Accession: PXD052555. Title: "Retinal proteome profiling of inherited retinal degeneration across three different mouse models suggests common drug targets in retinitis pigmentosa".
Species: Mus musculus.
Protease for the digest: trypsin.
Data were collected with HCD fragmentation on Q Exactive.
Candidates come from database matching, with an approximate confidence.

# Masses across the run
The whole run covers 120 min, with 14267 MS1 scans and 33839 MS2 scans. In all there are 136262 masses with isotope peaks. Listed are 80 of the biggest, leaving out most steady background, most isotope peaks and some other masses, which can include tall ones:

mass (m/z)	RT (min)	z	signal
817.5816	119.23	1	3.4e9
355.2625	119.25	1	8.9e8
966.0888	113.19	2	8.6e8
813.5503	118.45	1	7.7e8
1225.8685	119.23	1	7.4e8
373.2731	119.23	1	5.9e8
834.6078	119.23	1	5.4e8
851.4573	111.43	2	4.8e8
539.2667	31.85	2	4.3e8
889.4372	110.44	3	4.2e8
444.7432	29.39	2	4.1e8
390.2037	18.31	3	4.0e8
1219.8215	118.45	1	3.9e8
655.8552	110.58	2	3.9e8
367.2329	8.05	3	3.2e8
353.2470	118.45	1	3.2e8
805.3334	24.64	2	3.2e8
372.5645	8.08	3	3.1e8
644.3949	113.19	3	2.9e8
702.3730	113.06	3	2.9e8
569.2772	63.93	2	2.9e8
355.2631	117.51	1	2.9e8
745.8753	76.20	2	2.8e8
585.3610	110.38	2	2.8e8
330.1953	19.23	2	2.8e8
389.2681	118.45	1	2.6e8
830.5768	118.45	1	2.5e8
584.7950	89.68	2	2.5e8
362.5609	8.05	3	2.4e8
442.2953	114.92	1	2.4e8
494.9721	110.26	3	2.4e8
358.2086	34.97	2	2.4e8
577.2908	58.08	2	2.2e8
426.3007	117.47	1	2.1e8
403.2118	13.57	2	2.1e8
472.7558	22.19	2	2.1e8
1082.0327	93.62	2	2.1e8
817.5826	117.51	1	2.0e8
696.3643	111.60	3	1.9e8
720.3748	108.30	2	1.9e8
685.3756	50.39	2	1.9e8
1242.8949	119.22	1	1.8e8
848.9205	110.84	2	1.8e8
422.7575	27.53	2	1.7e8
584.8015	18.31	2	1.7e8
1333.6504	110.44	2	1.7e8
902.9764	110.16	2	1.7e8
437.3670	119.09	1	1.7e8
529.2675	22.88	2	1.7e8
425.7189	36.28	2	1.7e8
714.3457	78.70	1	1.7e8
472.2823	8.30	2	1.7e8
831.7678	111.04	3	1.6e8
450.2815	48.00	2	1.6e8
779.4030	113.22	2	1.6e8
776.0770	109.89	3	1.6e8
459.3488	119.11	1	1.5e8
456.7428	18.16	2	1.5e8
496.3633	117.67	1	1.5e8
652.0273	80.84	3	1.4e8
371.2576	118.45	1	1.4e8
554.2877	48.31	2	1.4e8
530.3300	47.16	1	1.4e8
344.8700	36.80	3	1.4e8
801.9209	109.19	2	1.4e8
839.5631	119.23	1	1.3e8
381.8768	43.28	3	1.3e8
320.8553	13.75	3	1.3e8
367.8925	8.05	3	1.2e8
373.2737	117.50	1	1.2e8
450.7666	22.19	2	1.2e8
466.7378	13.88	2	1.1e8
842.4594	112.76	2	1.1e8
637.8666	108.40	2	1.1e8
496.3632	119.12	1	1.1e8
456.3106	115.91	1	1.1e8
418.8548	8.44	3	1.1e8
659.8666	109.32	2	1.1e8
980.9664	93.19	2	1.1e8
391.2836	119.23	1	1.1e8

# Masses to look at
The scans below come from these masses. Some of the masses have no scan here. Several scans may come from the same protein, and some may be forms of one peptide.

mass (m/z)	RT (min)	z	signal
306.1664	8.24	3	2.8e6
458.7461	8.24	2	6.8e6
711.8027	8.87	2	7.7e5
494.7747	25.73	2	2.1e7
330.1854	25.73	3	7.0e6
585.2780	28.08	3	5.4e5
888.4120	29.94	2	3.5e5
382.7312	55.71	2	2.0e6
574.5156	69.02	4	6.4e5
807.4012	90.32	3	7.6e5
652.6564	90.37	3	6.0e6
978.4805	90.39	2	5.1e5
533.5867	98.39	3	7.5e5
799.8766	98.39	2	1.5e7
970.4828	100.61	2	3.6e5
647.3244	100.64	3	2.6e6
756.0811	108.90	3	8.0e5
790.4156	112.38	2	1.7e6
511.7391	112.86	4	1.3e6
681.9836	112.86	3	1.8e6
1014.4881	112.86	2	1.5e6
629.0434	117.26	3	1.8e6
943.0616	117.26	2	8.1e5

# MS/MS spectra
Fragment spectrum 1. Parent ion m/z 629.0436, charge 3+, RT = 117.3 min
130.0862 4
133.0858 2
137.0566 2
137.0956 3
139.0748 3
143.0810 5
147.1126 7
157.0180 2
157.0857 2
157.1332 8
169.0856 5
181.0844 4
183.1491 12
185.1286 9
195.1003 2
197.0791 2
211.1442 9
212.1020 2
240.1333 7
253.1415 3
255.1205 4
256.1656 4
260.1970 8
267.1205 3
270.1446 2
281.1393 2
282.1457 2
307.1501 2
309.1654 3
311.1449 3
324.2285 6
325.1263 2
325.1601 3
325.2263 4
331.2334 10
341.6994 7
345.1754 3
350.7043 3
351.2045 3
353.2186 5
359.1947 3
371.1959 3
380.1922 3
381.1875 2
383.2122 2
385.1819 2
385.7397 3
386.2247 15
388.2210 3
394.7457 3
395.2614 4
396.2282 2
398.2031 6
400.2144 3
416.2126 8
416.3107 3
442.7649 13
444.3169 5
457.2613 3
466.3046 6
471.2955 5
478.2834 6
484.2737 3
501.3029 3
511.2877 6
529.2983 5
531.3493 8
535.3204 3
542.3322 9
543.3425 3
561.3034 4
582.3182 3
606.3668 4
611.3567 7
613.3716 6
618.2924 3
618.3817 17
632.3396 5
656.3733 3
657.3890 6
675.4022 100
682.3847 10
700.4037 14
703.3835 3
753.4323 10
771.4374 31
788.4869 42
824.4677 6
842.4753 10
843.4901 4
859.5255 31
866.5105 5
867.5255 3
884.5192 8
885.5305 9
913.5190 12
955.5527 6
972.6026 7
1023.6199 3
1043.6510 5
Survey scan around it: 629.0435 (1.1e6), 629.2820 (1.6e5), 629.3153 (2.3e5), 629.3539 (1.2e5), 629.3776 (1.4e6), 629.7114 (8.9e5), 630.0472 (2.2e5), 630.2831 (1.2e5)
Rank 1: AAPILFASAALALGSSLALK (prob. 95%)
Annotated peaks:
147.1126	y1+
260.1970	y2+
331.2334	y3+
444.3169	y4+
531.3493	y5+
618.3817	y6+
675.4022	y7+
788.4869	y8+
394.7457	y8++
859.5255	y9+
972.6026	y10+
1043.6510	y11+
143.0810	b2+
240.1333	b3+
353.2186	b4+
466.3046	b5+
613.3716	b6+
771.4374	b8+
842.4753	b9+
913.5190	b10+
130.0862	y1-NH3+
657.3890	y7-H2O+
385.7397	y8-H2O++
753.4323	b8-H2O+
824.4677	b9-H2O+
157.1332	AL-CO internal
183.1491	PI-CO internal
185.1286	AL internal
211.1442	PI internal
256.1656	AAL internal
324.2285	PIL internal
345.1754	LGSS internal
359.1947	SSLA internal
395.2614	APIL internal
471.2955	PILF internal
542.3322	PILFA internal

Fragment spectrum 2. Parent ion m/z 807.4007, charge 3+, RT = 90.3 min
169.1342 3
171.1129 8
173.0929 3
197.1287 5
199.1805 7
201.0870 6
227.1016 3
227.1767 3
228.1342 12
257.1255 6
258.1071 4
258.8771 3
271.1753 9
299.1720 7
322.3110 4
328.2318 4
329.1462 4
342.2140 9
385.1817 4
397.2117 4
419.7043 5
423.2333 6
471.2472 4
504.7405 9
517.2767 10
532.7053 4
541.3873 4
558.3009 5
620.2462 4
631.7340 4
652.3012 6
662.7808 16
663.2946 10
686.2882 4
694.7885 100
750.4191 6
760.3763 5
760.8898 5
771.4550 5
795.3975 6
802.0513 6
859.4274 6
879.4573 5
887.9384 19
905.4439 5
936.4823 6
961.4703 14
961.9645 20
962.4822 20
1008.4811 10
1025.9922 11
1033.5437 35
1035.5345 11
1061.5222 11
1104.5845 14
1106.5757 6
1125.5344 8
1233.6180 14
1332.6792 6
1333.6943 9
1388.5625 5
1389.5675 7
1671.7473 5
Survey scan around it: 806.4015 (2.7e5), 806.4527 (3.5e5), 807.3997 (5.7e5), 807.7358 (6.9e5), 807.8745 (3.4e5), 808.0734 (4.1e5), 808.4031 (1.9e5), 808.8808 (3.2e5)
Rank 1: GLGAAEFGGAAGEVEAPGETFAQRK (prob. 99%)
Annotated peaks:
750.4191	y6+
879.4573	y7+
936.4823	y8+
1033.5437	y9+
517.2767	y9++
1104.5845	y10+
1233.6180	y11+
1332.6792	y12+
795.3975	y15++
859.4274	y17++
887.9384	y18++
961.4703	y19++
1025.9922	y20++
1061.5222	y21++
1125.5344	y23++
171.1129	b2+
228.1342	b3+
299.1720	b4+
760.3763	b9+
271.1753	a4+
257.1255	GGAA internal
258.1071	AGE internal
329.1462	GAAE internal
961.9645	y19++ isotope

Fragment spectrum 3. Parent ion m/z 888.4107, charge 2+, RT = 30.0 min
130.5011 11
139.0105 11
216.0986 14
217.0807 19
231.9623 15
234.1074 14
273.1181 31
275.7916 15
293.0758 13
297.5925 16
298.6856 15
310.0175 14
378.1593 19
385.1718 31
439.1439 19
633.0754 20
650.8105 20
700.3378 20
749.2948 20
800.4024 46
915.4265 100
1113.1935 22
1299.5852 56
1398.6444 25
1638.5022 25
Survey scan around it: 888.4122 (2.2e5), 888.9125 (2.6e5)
Rank 1: RAQTGSAGADPTADVSGQS (prob. 90%)
Annotated peaks:
234.1074	y2+
378.1593	y4+
800.4024	b9+
915.4265	b10+
1299.5852	b14+
1398.6444	b15+
216.0986	y2-H2O+
217.0807	y2-NH3+
273.1181	y3-H2O+
385.1718	ADPT internal

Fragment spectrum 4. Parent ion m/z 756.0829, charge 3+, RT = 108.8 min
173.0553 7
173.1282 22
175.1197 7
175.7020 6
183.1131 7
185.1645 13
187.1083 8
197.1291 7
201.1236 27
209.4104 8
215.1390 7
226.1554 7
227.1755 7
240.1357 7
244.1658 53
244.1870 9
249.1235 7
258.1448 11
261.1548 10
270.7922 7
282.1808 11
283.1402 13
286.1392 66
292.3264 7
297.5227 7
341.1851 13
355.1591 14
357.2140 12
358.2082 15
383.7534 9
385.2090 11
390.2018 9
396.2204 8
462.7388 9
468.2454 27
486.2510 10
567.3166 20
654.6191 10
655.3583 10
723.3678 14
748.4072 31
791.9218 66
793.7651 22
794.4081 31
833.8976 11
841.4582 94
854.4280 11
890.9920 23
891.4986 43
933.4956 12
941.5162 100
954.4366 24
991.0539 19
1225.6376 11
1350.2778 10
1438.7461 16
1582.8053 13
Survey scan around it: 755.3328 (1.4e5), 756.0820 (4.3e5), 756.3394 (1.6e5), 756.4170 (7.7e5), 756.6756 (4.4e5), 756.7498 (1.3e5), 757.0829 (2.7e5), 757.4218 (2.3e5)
Rank 1: GDIVTVVSPALLDRETLENPK (prob. 90%)
Annotated peaks:
244.1658	y2+
358.2082	y3+
748.4072	y13++
791.9218	y14++
841.4582	y15++
890.9920	y16++
941.5162	y17++
991.0539	y18++
173.0553	b2+
286.1392	b3+
385.2090	b4+
486.2510	b5+
226.1554	y2-H2O+
341.1851	y3-NH3+
655.3583	y11-H2O++
468.2454	b5-H2O+
567.3166	b6-H2O+
258.1448	a3+
357.2140	a4+
173.1282	VT-CO internal
183.1131	VT-H2O internal
187.1083	VS internal
197.1291	TL-H2O internal
201.1236	VT internal
215.1390	TL internal
227.1755	LL internal
282.1808	PAL internal
891.4986	y16++ isotope
Probably mixed in: SAYPGQITSNM(+15.99)FC(+57.02)AGYLEGGK (3+), giving y3+ 261.1548, y7+ 723.3678, y8+ 794.4081, y9+ 954.4366

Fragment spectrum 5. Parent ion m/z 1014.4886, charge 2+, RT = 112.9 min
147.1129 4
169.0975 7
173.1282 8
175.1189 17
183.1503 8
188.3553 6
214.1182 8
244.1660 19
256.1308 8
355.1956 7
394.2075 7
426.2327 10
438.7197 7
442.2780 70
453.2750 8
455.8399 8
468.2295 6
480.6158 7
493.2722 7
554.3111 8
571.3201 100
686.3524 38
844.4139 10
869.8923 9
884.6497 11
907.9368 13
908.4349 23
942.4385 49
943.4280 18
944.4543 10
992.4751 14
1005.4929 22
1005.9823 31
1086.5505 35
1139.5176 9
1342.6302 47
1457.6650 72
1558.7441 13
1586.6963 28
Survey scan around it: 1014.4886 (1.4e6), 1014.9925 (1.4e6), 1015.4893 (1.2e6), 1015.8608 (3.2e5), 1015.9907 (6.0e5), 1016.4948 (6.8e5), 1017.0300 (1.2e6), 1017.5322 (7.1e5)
Rank 1: VNPTVFFDITADDEPLGR and a sodium ion in place of a proton (+21.982 Da), position not fixed by the fragments (prob. 40%)
Annotated peaks:
175.1189	y1+
442.2780	y4+
571.3201	y5+
686.3524	y6+
1086.5505	y10+
907.9368	y16++
214.1182	b2+
942.4385	b8+
1342.6302	b12+
1457.6650	b13+
1586.6963	b14+
394.2075	b4-H2O+
493.2722	b5-H2O+
1139.5176	b10-NH3+
1005.4929	precursor-H2O++
1005.9823	precursor-NH3++
908.4349	y16++ isotope

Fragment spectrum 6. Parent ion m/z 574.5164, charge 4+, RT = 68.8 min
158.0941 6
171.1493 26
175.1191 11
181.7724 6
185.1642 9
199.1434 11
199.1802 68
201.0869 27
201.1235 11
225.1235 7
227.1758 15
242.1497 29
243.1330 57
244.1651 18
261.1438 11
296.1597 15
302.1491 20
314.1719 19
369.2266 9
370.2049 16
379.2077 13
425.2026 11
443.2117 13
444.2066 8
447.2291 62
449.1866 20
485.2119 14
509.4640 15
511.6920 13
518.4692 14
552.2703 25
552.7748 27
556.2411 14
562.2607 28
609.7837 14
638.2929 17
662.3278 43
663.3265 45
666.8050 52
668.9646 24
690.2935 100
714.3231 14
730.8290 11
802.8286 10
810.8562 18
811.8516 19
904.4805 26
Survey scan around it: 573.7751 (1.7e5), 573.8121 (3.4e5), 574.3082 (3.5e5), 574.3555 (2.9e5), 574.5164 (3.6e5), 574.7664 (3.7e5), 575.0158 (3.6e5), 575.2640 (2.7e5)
Rank 1: IIP(+15.99)GFMC(+57.02)QGGDFTRHN(+0.98)GTGGR (prob. 80%) / IIPGFM(+15.99)C(+57.02)QGGDFTRHN(+0.98)GTGGR (prob. 20%)
Annotated peaks (top candidate):
175.1191	y1+
447.2291	y5+
562.2607	y6+
552.2703	y10++
609.7837	y11++
638.2929	y12++
666.8050	y13++
730.8290	y14++
810.8562	y15++
690.2935	y19+++
227.1758	b2+
158.0941	y1-NH3+
199.1802	a2+
449.1866	P(+15.99)GFM internal
552.7748	y10++ isotope

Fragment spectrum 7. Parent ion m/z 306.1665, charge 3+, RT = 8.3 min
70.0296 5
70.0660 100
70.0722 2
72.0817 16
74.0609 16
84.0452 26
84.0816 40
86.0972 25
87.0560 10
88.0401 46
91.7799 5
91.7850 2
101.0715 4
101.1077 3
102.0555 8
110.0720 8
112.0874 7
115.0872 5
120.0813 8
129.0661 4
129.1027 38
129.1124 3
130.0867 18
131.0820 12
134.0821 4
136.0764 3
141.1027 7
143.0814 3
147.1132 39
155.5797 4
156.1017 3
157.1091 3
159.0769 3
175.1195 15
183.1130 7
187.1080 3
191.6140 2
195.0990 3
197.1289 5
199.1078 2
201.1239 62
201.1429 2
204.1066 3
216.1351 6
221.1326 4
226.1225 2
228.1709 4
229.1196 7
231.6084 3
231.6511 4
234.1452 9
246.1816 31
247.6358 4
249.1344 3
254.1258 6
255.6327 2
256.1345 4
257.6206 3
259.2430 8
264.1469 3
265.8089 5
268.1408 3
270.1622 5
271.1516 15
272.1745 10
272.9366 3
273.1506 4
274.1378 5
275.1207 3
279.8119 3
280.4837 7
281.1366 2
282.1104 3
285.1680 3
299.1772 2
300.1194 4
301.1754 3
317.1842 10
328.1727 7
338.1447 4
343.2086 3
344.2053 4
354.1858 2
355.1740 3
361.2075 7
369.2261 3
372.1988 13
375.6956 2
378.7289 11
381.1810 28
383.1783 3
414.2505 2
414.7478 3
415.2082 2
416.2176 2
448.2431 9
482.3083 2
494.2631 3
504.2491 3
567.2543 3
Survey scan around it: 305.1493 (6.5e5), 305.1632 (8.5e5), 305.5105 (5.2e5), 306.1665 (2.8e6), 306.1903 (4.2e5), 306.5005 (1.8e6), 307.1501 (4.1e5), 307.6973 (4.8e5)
Rank 1: NRTPSDVK (prob. 99%)
Annotated peaks:
147.1132	y1+
74.0609	y1++
246.1816	y2+
361.2075	y3+
448.2431	y4+
273.1506	y5++
271.1516	b2+
372.1988	b3+
129.1027	y1-H2O+
130.0867	y1-NH3+
228.1709	y2-H2O+
264.1469	y5-H2O++
254.1258	b2-NH3+
354.1858	b3-H2O+
355.1740	b3-NH3+
226.1225	b4-H2O++
87.0560	a1+
344.2053	a3+
282.1104	PSD-H2O internal
300.1194	PSD internal
70.0660	imm(P)
72.0817	imm(V)
84.0816	imm(K-NH3)
88.0401	imm(D)
101.1077	imm(K)
112.0874	imm(R-NH3)
129.1124	imm(R)

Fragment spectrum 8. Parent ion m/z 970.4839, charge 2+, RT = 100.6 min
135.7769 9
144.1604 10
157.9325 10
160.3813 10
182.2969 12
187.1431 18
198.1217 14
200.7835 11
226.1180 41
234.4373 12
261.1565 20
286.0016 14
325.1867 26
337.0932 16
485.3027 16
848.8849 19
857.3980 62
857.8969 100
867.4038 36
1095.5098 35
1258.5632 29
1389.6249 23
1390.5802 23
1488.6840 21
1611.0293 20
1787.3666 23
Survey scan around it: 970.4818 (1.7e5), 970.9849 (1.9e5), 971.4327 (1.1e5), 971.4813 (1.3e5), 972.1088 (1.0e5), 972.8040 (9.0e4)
Rank 1: LLPQVMYLDGYDRDNK (prob. 90%)
Annotated peaks:
261.1565	y2+
867.4038	y7+
1095.5098	y9+
1258.5632	y10+
1389.6249	y11+
1488.6840	y12+
857.3980	y14++
848.8849	y14-NH3++
325.1867	PQV internal
857.8969	y14++ isotope

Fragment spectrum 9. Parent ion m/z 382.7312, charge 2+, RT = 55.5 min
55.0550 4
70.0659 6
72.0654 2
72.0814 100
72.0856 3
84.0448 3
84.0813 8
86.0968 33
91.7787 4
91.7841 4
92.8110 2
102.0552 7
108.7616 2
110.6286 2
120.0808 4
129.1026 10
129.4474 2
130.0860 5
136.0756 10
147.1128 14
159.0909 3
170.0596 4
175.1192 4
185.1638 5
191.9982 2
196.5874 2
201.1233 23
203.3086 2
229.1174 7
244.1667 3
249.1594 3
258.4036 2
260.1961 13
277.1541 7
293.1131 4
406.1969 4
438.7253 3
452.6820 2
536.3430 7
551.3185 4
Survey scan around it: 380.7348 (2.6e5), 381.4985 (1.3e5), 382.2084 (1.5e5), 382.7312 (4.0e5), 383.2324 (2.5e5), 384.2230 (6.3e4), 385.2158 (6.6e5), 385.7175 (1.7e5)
Rank 1: unassigned

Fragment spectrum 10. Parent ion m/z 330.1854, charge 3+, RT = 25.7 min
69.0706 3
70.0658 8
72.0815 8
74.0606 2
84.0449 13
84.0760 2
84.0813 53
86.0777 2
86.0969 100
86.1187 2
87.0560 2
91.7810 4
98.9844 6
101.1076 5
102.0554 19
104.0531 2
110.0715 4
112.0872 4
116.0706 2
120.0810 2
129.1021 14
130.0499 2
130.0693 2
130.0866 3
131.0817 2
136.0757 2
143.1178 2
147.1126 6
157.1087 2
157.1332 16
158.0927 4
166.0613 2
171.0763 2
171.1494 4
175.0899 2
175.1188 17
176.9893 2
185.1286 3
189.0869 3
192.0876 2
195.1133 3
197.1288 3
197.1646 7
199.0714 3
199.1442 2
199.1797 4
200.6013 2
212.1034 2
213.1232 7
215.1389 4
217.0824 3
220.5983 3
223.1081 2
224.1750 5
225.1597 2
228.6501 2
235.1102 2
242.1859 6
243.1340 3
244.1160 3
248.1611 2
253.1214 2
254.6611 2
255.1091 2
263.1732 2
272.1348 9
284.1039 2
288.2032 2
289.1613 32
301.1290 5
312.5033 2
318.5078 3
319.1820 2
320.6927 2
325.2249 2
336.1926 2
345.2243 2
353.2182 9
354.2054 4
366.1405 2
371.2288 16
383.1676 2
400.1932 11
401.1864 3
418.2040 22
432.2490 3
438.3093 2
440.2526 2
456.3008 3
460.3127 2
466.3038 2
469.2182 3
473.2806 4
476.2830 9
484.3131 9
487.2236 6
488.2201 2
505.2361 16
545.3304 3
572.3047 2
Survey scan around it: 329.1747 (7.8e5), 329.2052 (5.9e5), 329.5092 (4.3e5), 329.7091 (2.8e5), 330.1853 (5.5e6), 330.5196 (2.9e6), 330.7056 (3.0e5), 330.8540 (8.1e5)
Rank 1: KLELSENR (prob. 99%)
Annotated peaks:
175.1188	y1+
289.1613	y2+
418.2040	y3+
505.2361	y4+
253.1214	y4++
242.1859	b2+
371.2288	b3+
484.3131	b4+
157.1087	y1-H2O+
158.0927	y1-NH3+
272.1348	y2-NH3+
400.1932	y3-H2O+
200.6013	y3-H2O++
487.2236	y4-H2O+
244.1160	y4-H2O++
224.1750	b2-H2O+
225.1597	b2-NH3+
353.2182	b3-H2O+
354.2054	b3-NH3+
466.3038	b4-H2O+
101.1076	a1+
189.0869	SE-CO internal
199.0714	SE-H2O internal
215.1389	LE-CO internal
217.0824	SE internal
243.1340	LE internal
84.0449	imm(E-H2O)
84.0813	imm(K-NH3)
86.0969	imm(L/I)
87.0560	imm(N)
102.0554	imm(E)
112.0872	imm(R-NH3)

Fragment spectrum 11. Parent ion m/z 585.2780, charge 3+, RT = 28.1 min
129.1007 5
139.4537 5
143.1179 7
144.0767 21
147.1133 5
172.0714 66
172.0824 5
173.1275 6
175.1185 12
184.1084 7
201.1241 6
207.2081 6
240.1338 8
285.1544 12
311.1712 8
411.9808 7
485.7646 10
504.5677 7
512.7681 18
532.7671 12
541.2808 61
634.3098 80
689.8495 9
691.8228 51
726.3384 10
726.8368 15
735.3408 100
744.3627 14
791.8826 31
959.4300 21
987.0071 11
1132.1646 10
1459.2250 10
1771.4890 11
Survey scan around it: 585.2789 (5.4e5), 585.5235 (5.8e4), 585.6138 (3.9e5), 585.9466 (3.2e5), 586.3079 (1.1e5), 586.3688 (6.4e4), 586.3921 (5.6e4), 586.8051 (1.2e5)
Rank 1: (+57.02)-GGLSDGEGPPGGRGEAQR (prob. 35%)
Annotated peaks:
175.1185	y1+
512.7681	y10++
541.2808	y11++
634.3098	y13++
691.8228	y14++
735.3408	y15++
791.8826	y16++
172.0714	b2+
285.1544	b3+
532.7671	y11-NH3++
144.0767	a2+
173.1275	LS-CO internal
201.1241	LS internal

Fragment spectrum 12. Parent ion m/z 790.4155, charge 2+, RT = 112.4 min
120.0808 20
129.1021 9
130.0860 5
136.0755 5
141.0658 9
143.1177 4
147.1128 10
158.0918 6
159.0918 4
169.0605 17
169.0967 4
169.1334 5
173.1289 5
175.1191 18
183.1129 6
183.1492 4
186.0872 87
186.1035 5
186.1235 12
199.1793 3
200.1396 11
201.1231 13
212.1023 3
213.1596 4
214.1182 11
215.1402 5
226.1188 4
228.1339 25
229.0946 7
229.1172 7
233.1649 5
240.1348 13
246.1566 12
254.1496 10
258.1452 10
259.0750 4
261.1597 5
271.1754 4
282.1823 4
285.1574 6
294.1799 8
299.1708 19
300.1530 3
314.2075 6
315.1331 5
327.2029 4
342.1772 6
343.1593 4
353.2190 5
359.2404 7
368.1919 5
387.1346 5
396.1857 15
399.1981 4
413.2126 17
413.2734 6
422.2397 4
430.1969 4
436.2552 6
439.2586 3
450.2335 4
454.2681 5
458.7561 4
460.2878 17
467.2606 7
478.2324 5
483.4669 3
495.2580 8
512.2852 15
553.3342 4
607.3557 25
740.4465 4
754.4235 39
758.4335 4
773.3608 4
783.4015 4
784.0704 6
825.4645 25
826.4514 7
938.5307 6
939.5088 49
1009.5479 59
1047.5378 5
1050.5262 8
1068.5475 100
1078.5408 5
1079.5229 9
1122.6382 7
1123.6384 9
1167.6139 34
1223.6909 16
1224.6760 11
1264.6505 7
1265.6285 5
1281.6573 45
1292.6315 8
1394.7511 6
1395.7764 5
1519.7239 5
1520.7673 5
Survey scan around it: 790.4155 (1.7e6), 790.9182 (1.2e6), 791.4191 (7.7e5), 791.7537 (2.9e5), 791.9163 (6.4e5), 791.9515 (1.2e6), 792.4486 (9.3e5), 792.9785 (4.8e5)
Rank 1: ANINVENAFFTLAR (prob. 99%)
Annotated peaks:
175.1191	y1+
246.1566	y2+
359.2404	y3+
460.2878	y4+
607.3557	y5+
754.4235	y6+
825.4645	y7+
939.5088	y8+
1068.5475	y9+
1167.6139	y10+
1281.6573	y11+
1394.7511	y12+
186.0872	b2+
299.1708	b3+
413.2126	b4+
512.2852	b5+
1050.5262	y9-H2O+
169.0605	b2-NH3+
396.1857	b4-NH3+
495.2580	b5-NH3+
158.0918	a2+
271.1754	a3+
186.1235	NV-CO internal
200.1396	NI-CO internal
201.1231	VE-CO internal
214.1182	NV internal
215.1402	TL internal
228.1339	NI internal
229.1172	VE internal
327.2029	INV internal
342.1772	NIN internal
343.1593	NVE internal
120.0808	imm(F)

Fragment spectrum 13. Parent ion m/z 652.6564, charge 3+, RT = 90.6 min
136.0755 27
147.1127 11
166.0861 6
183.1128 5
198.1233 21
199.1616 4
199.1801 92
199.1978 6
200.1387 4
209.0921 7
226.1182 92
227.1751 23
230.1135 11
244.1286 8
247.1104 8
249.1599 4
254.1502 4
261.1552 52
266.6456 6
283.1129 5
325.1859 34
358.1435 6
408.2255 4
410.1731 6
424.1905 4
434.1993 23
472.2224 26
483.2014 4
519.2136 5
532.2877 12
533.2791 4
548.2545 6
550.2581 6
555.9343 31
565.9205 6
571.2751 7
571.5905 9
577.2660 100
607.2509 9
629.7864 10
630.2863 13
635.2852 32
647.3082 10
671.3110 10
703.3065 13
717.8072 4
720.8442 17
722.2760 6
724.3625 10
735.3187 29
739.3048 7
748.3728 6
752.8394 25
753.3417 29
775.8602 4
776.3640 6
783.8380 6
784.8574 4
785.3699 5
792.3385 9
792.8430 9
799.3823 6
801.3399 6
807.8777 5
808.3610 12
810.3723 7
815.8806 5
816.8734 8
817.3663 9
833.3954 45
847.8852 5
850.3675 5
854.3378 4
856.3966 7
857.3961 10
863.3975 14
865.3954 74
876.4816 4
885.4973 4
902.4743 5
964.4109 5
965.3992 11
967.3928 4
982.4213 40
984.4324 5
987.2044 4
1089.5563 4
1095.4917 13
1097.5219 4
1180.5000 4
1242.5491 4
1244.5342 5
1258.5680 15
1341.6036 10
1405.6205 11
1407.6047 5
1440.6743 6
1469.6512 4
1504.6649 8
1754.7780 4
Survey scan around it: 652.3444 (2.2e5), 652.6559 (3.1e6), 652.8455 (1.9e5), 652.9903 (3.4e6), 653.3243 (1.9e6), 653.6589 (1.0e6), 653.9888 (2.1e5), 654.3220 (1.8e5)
Compared with scan 8, this peptide measures about 15.99 Da heavier. Shared peaks include scan 8's y2+, y9+ and y10+. Moved by the same mass, divided by the ion's charge: scan 8's y11+ to 1405.6205, y12+ to 1504.6649, y14++ to 865.3954.
Rank 1: LLPQVM(+15.99)YLDGYDRDNK (prob. 99%)
Annotated peaks:
147.1127	y1+
261.1552	y2+
532.2877	y4+
266.6456	y4++
647.3082	y5+
810.3723	y6+
434.1993	y7++
982.4213	y8+
1095.4917	y9+
548.2545	y9++
1258.5680	y10+
629.7864	y10++
1405.6205	y11+
703.3065	y11++
1504.6649	y12+
752.8394	y12++
816.8734	y13++
865.3954	y14++
577.2660	y14+++
227.1751	b2+
1089.5563	b9+
244.1286	y2-NH3+
630.2863	y5-NH3+
850.3675	y7-NH3+
964.4109	y8-H2O+
965.3992	y8-NH3+
483.2014	y8-NH3++
1341.6036	y11-CH4SO+
671.3110	y11-CH4SO++
1440.6743	y12-CH4SO+
720.8442	y12-CH4SO++
808.3610	y13-NH3++
833.3954	y14-CH4SO++
856.3966	y14-H2O++
199.1801	a2+
198.1233	PQ-CO internal
226.1182	PQ internal
247.1104	VM(+15.99) internal
325.1859	PQV internal
410.1731	VM(+15.99)Y internal
424.1905	M(+15.99)YL internal
472.2224	PQVM(+15.99) internal
635.2852	PQVM(+15.99)Y internal
748.3728	PQVM(+15.99)YL internal
136.0755	imm(Y)
753.3417	y12++ isotope

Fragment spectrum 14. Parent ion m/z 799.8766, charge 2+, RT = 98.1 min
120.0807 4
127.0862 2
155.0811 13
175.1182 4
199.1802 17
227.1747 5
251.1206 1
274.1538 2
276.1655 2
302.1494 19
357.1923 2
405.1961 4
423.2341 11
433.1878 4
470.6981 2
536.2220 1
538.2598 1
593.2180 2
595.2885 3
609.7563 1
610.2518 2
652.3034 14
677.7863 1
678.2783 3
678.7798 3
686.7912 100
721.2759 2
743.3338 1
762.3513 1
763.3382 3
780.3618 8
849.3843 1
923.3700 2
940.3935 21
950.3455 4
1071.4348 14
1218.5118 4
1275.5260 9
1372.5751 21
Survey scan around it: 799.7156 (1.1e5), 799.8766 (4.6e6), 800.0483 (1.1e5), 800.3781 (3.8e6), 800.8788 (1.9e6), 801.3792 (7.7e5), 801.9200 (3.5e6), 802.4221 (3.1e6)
Rank 1: IIPGFMC(+57.02)QGGDFTR (prob. 99%)
Annotated peaks:
175.1182	y1+
276.1655	y2+
423.2341	y3+
538.2598	y4+
595.2885	y5+
652.3034	y6+
780.3618	y7+
940.3935	y8+
470.6981	y8++
1071.4348	y9+
536.2220	y9++
1218.5118	y10+
609.7563	y10++
1275.5260	y11+
1372.5751	y12+
686.7912	y12++
743.3338	y13++
227.1747	b2+
762.3513	y7-H2O+
763.3382	y7-NH3+
923.3700	y8-NH3+
677.7863	y12-H2O++
678.2783	y12-NH3++
199.1802	a2+
127.0862	PG-CO internal
155.0811	PG internal
302.1494	PGF internal
433.1878	PGFM internal
593.2180	PGFMC(+57.02) internal
721.2759	PGFMC(+57.02)Q internal
120.0807	imm(F)
678.7798	y12-NH3++ isotope

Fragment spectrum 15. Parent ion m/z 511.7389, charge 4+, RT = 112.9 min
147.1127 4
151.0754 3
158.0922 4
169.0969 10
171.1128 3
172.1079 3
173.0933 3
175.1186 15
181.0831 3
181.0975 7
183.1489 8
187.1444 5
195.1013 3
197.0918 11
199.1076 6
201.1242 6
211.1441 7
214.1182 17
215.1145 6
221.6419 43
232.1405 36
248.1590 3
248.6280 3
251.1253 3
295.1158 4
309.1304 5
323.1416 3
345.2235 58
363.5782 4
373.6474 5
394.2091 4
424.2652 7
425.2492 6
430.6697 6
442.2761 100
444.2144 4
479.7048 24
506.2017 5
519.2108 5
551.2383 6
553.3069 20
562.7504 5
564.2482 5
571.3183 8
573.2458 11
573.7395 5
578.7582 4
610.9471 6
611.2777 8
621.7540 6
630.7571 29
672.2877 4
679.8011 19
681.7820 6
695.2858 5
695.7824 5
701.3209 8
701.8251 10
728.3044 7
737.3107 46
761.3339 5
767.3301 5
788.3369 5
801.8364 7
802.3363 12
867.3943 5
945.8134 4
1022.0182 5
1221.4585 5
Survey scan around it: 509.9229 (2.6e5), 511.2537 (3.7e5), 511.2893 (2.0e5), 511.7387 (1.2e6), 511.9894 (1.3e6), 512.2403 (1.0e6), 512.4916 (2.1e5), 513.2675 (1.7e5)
Rank 1: VNPTVFFDITADDEPLGR with a calcium ion in place of two protons (+37.947 Da); the site is not settled (prob. 90%)
Annotated peaks:
175.1186	y1+
232.1405	y2+
345.2235	y3+
442.2761	y4+
221.6419	y4++
571.3183	y5+
506.2017	y9++
562.7504	y10++
767.3301	y13++
867.3943	y15++
214.1182	b2+
158.0922	y1-NH3+
215.1145	y2-NH3+
424.2652	y4-H2O+
425.2492	y4-NH3+
553.3069	y5-H2O+
197.0918	b2-NH3+
394.2091	b4-H2O+
171.1128	LG internal
173.0933	TA internal
181.0975	PT-H2O internal
183.1489	PL-CO internal
199.1076	PT internal
201.1242	TV internal
211.1441	PL internal

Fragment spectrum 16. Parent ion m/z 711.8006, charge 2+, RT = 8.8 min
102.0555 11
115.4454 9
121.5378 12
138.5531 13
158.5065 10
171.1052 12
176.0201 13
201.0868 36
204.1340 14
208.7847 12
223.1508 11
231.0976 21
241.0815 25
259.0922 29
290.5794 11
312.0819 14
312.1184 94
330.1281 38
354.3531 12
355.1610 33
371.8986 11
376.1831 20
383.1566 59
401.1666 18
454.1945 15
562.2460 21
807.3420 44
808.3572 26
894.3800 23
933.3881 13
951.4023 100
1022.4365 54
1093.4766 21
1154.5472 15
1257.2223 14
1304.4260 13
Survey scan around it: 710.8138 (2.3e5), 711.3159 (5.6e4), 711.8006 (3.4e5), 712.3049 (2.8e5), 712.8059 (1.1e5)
Rank 1: EEAAAGSGSTGEGDGK (prob. 99%)
Annotated peaks:
204.1340	y2+
376.1831	y4+
562.2460	y6+
807.3420	y9+
894.3800	y10+
951.4023	y11+
1022.4365	y12+
1093.4766	y13+
259.0922	b2+
330.1281	b3+
401.1666	b4+
933.3881	y11-H2O+
241.0815	b2-H2O+
312.1184	b3-H2O+
383.1566	b4-H2O+
454.1945	b5-H2O+
102.0555	a1+
231.0976	a2+
201.0868	EA internal

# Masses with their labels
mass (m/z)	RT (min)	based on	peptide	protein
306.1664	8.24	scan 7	NRTPSDVK	Anp32a (or a close relative)
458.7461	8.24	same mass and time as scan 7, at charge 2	NRTPSDVK	Anp32a (or a close relative)
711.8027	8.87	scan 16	EEAAAGSGSTGEGDGK	Psmd3
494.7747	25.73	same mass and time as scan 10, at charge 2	KLELSENR	Anp32a (or a close relative)
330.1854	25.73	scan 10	KLELSENR	Anp32a (or a close relative)
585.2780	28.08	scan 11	(+57.02)-GGLSDGEGPPGGRGEAQR (only a guess)	Sv2a, if the peptide is right
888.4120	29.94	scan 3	RAQTGSAGADPTADVSGQS	Clasp2
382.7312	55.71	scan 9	unlabelled	-
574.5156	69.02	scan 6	IIP(+15.99)GFMC(+57.02)QGGDFTRHN(+0.98)GTGGR (site uncertain)	Ppia
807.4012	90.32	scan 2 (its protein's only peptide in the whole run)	GLGAAEFGGAAGEVEAPGETFAQRK	Polr2m (rests on one peptide)
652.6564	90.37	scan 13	LLPQVM(+15.99)YLDGYDRDNK	Anp32a
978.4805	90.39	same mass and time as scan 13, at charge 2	LLPQVM(+15.99)YLDGYDRDNK	Anp32a
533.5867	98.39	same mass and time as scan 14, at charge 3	IIPGFMC(+57.02)QGGDFTR	Ppia
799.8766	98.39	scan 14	IIPGFMC(+57.02)QGGDFTR	Ppia
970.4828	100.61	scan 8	LLPQVMYLDGYDRDNK	Anp32a
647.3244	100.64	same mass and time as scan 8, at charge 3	LLPQVMYLDGYDRDNK	Anp32a
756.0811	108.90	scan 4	GDIVTVVSPALLDRETLENPK	Cdh13
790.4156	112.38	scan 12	ANINVENAFFTLAR	Rab8a
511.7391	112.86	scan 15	VNPTVFFDITADDEPLGR with a calcium ion in place of two protons (+37.947 Da) (unlocalised)	Ppia
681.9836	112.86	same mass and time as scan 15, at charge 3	VNPTVFFDITADDEPLGR + a calcium ion in place of two protons (+37.947 Da) (site open)	Ppia
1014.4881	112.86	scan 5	VNPTVFFDITADDEPLGR + a sodium ion in place of a proton (+21.982 Da) (site open) (only a guess)	Ppia, if the peptide is right
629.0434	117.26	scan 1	AAPILFASAALALGSSLALK	Sv2a
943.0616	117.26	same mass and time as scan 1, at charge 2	AAPILFASAALALGSSLALK	Sv2a

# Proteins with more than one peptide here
- Scans 6, 14 and 15: 3 peptides of Peptidyl-prolyl cis-trans isomerase A (Ppia, P17742). These scans cover residues 2-19 and 56-76 of its 164 residues. Scan 5 may belong here too.
- Scans 7, 8, 10 and 13: 3 peptides of Acidic leucine-rich nuclear phosphoprotein 32 family member A (Anp32a, O35381). These scans cover residues 13-20, 68-75 and 138-153 of its 247 residues. 2 of the peptides could also come from a close relative.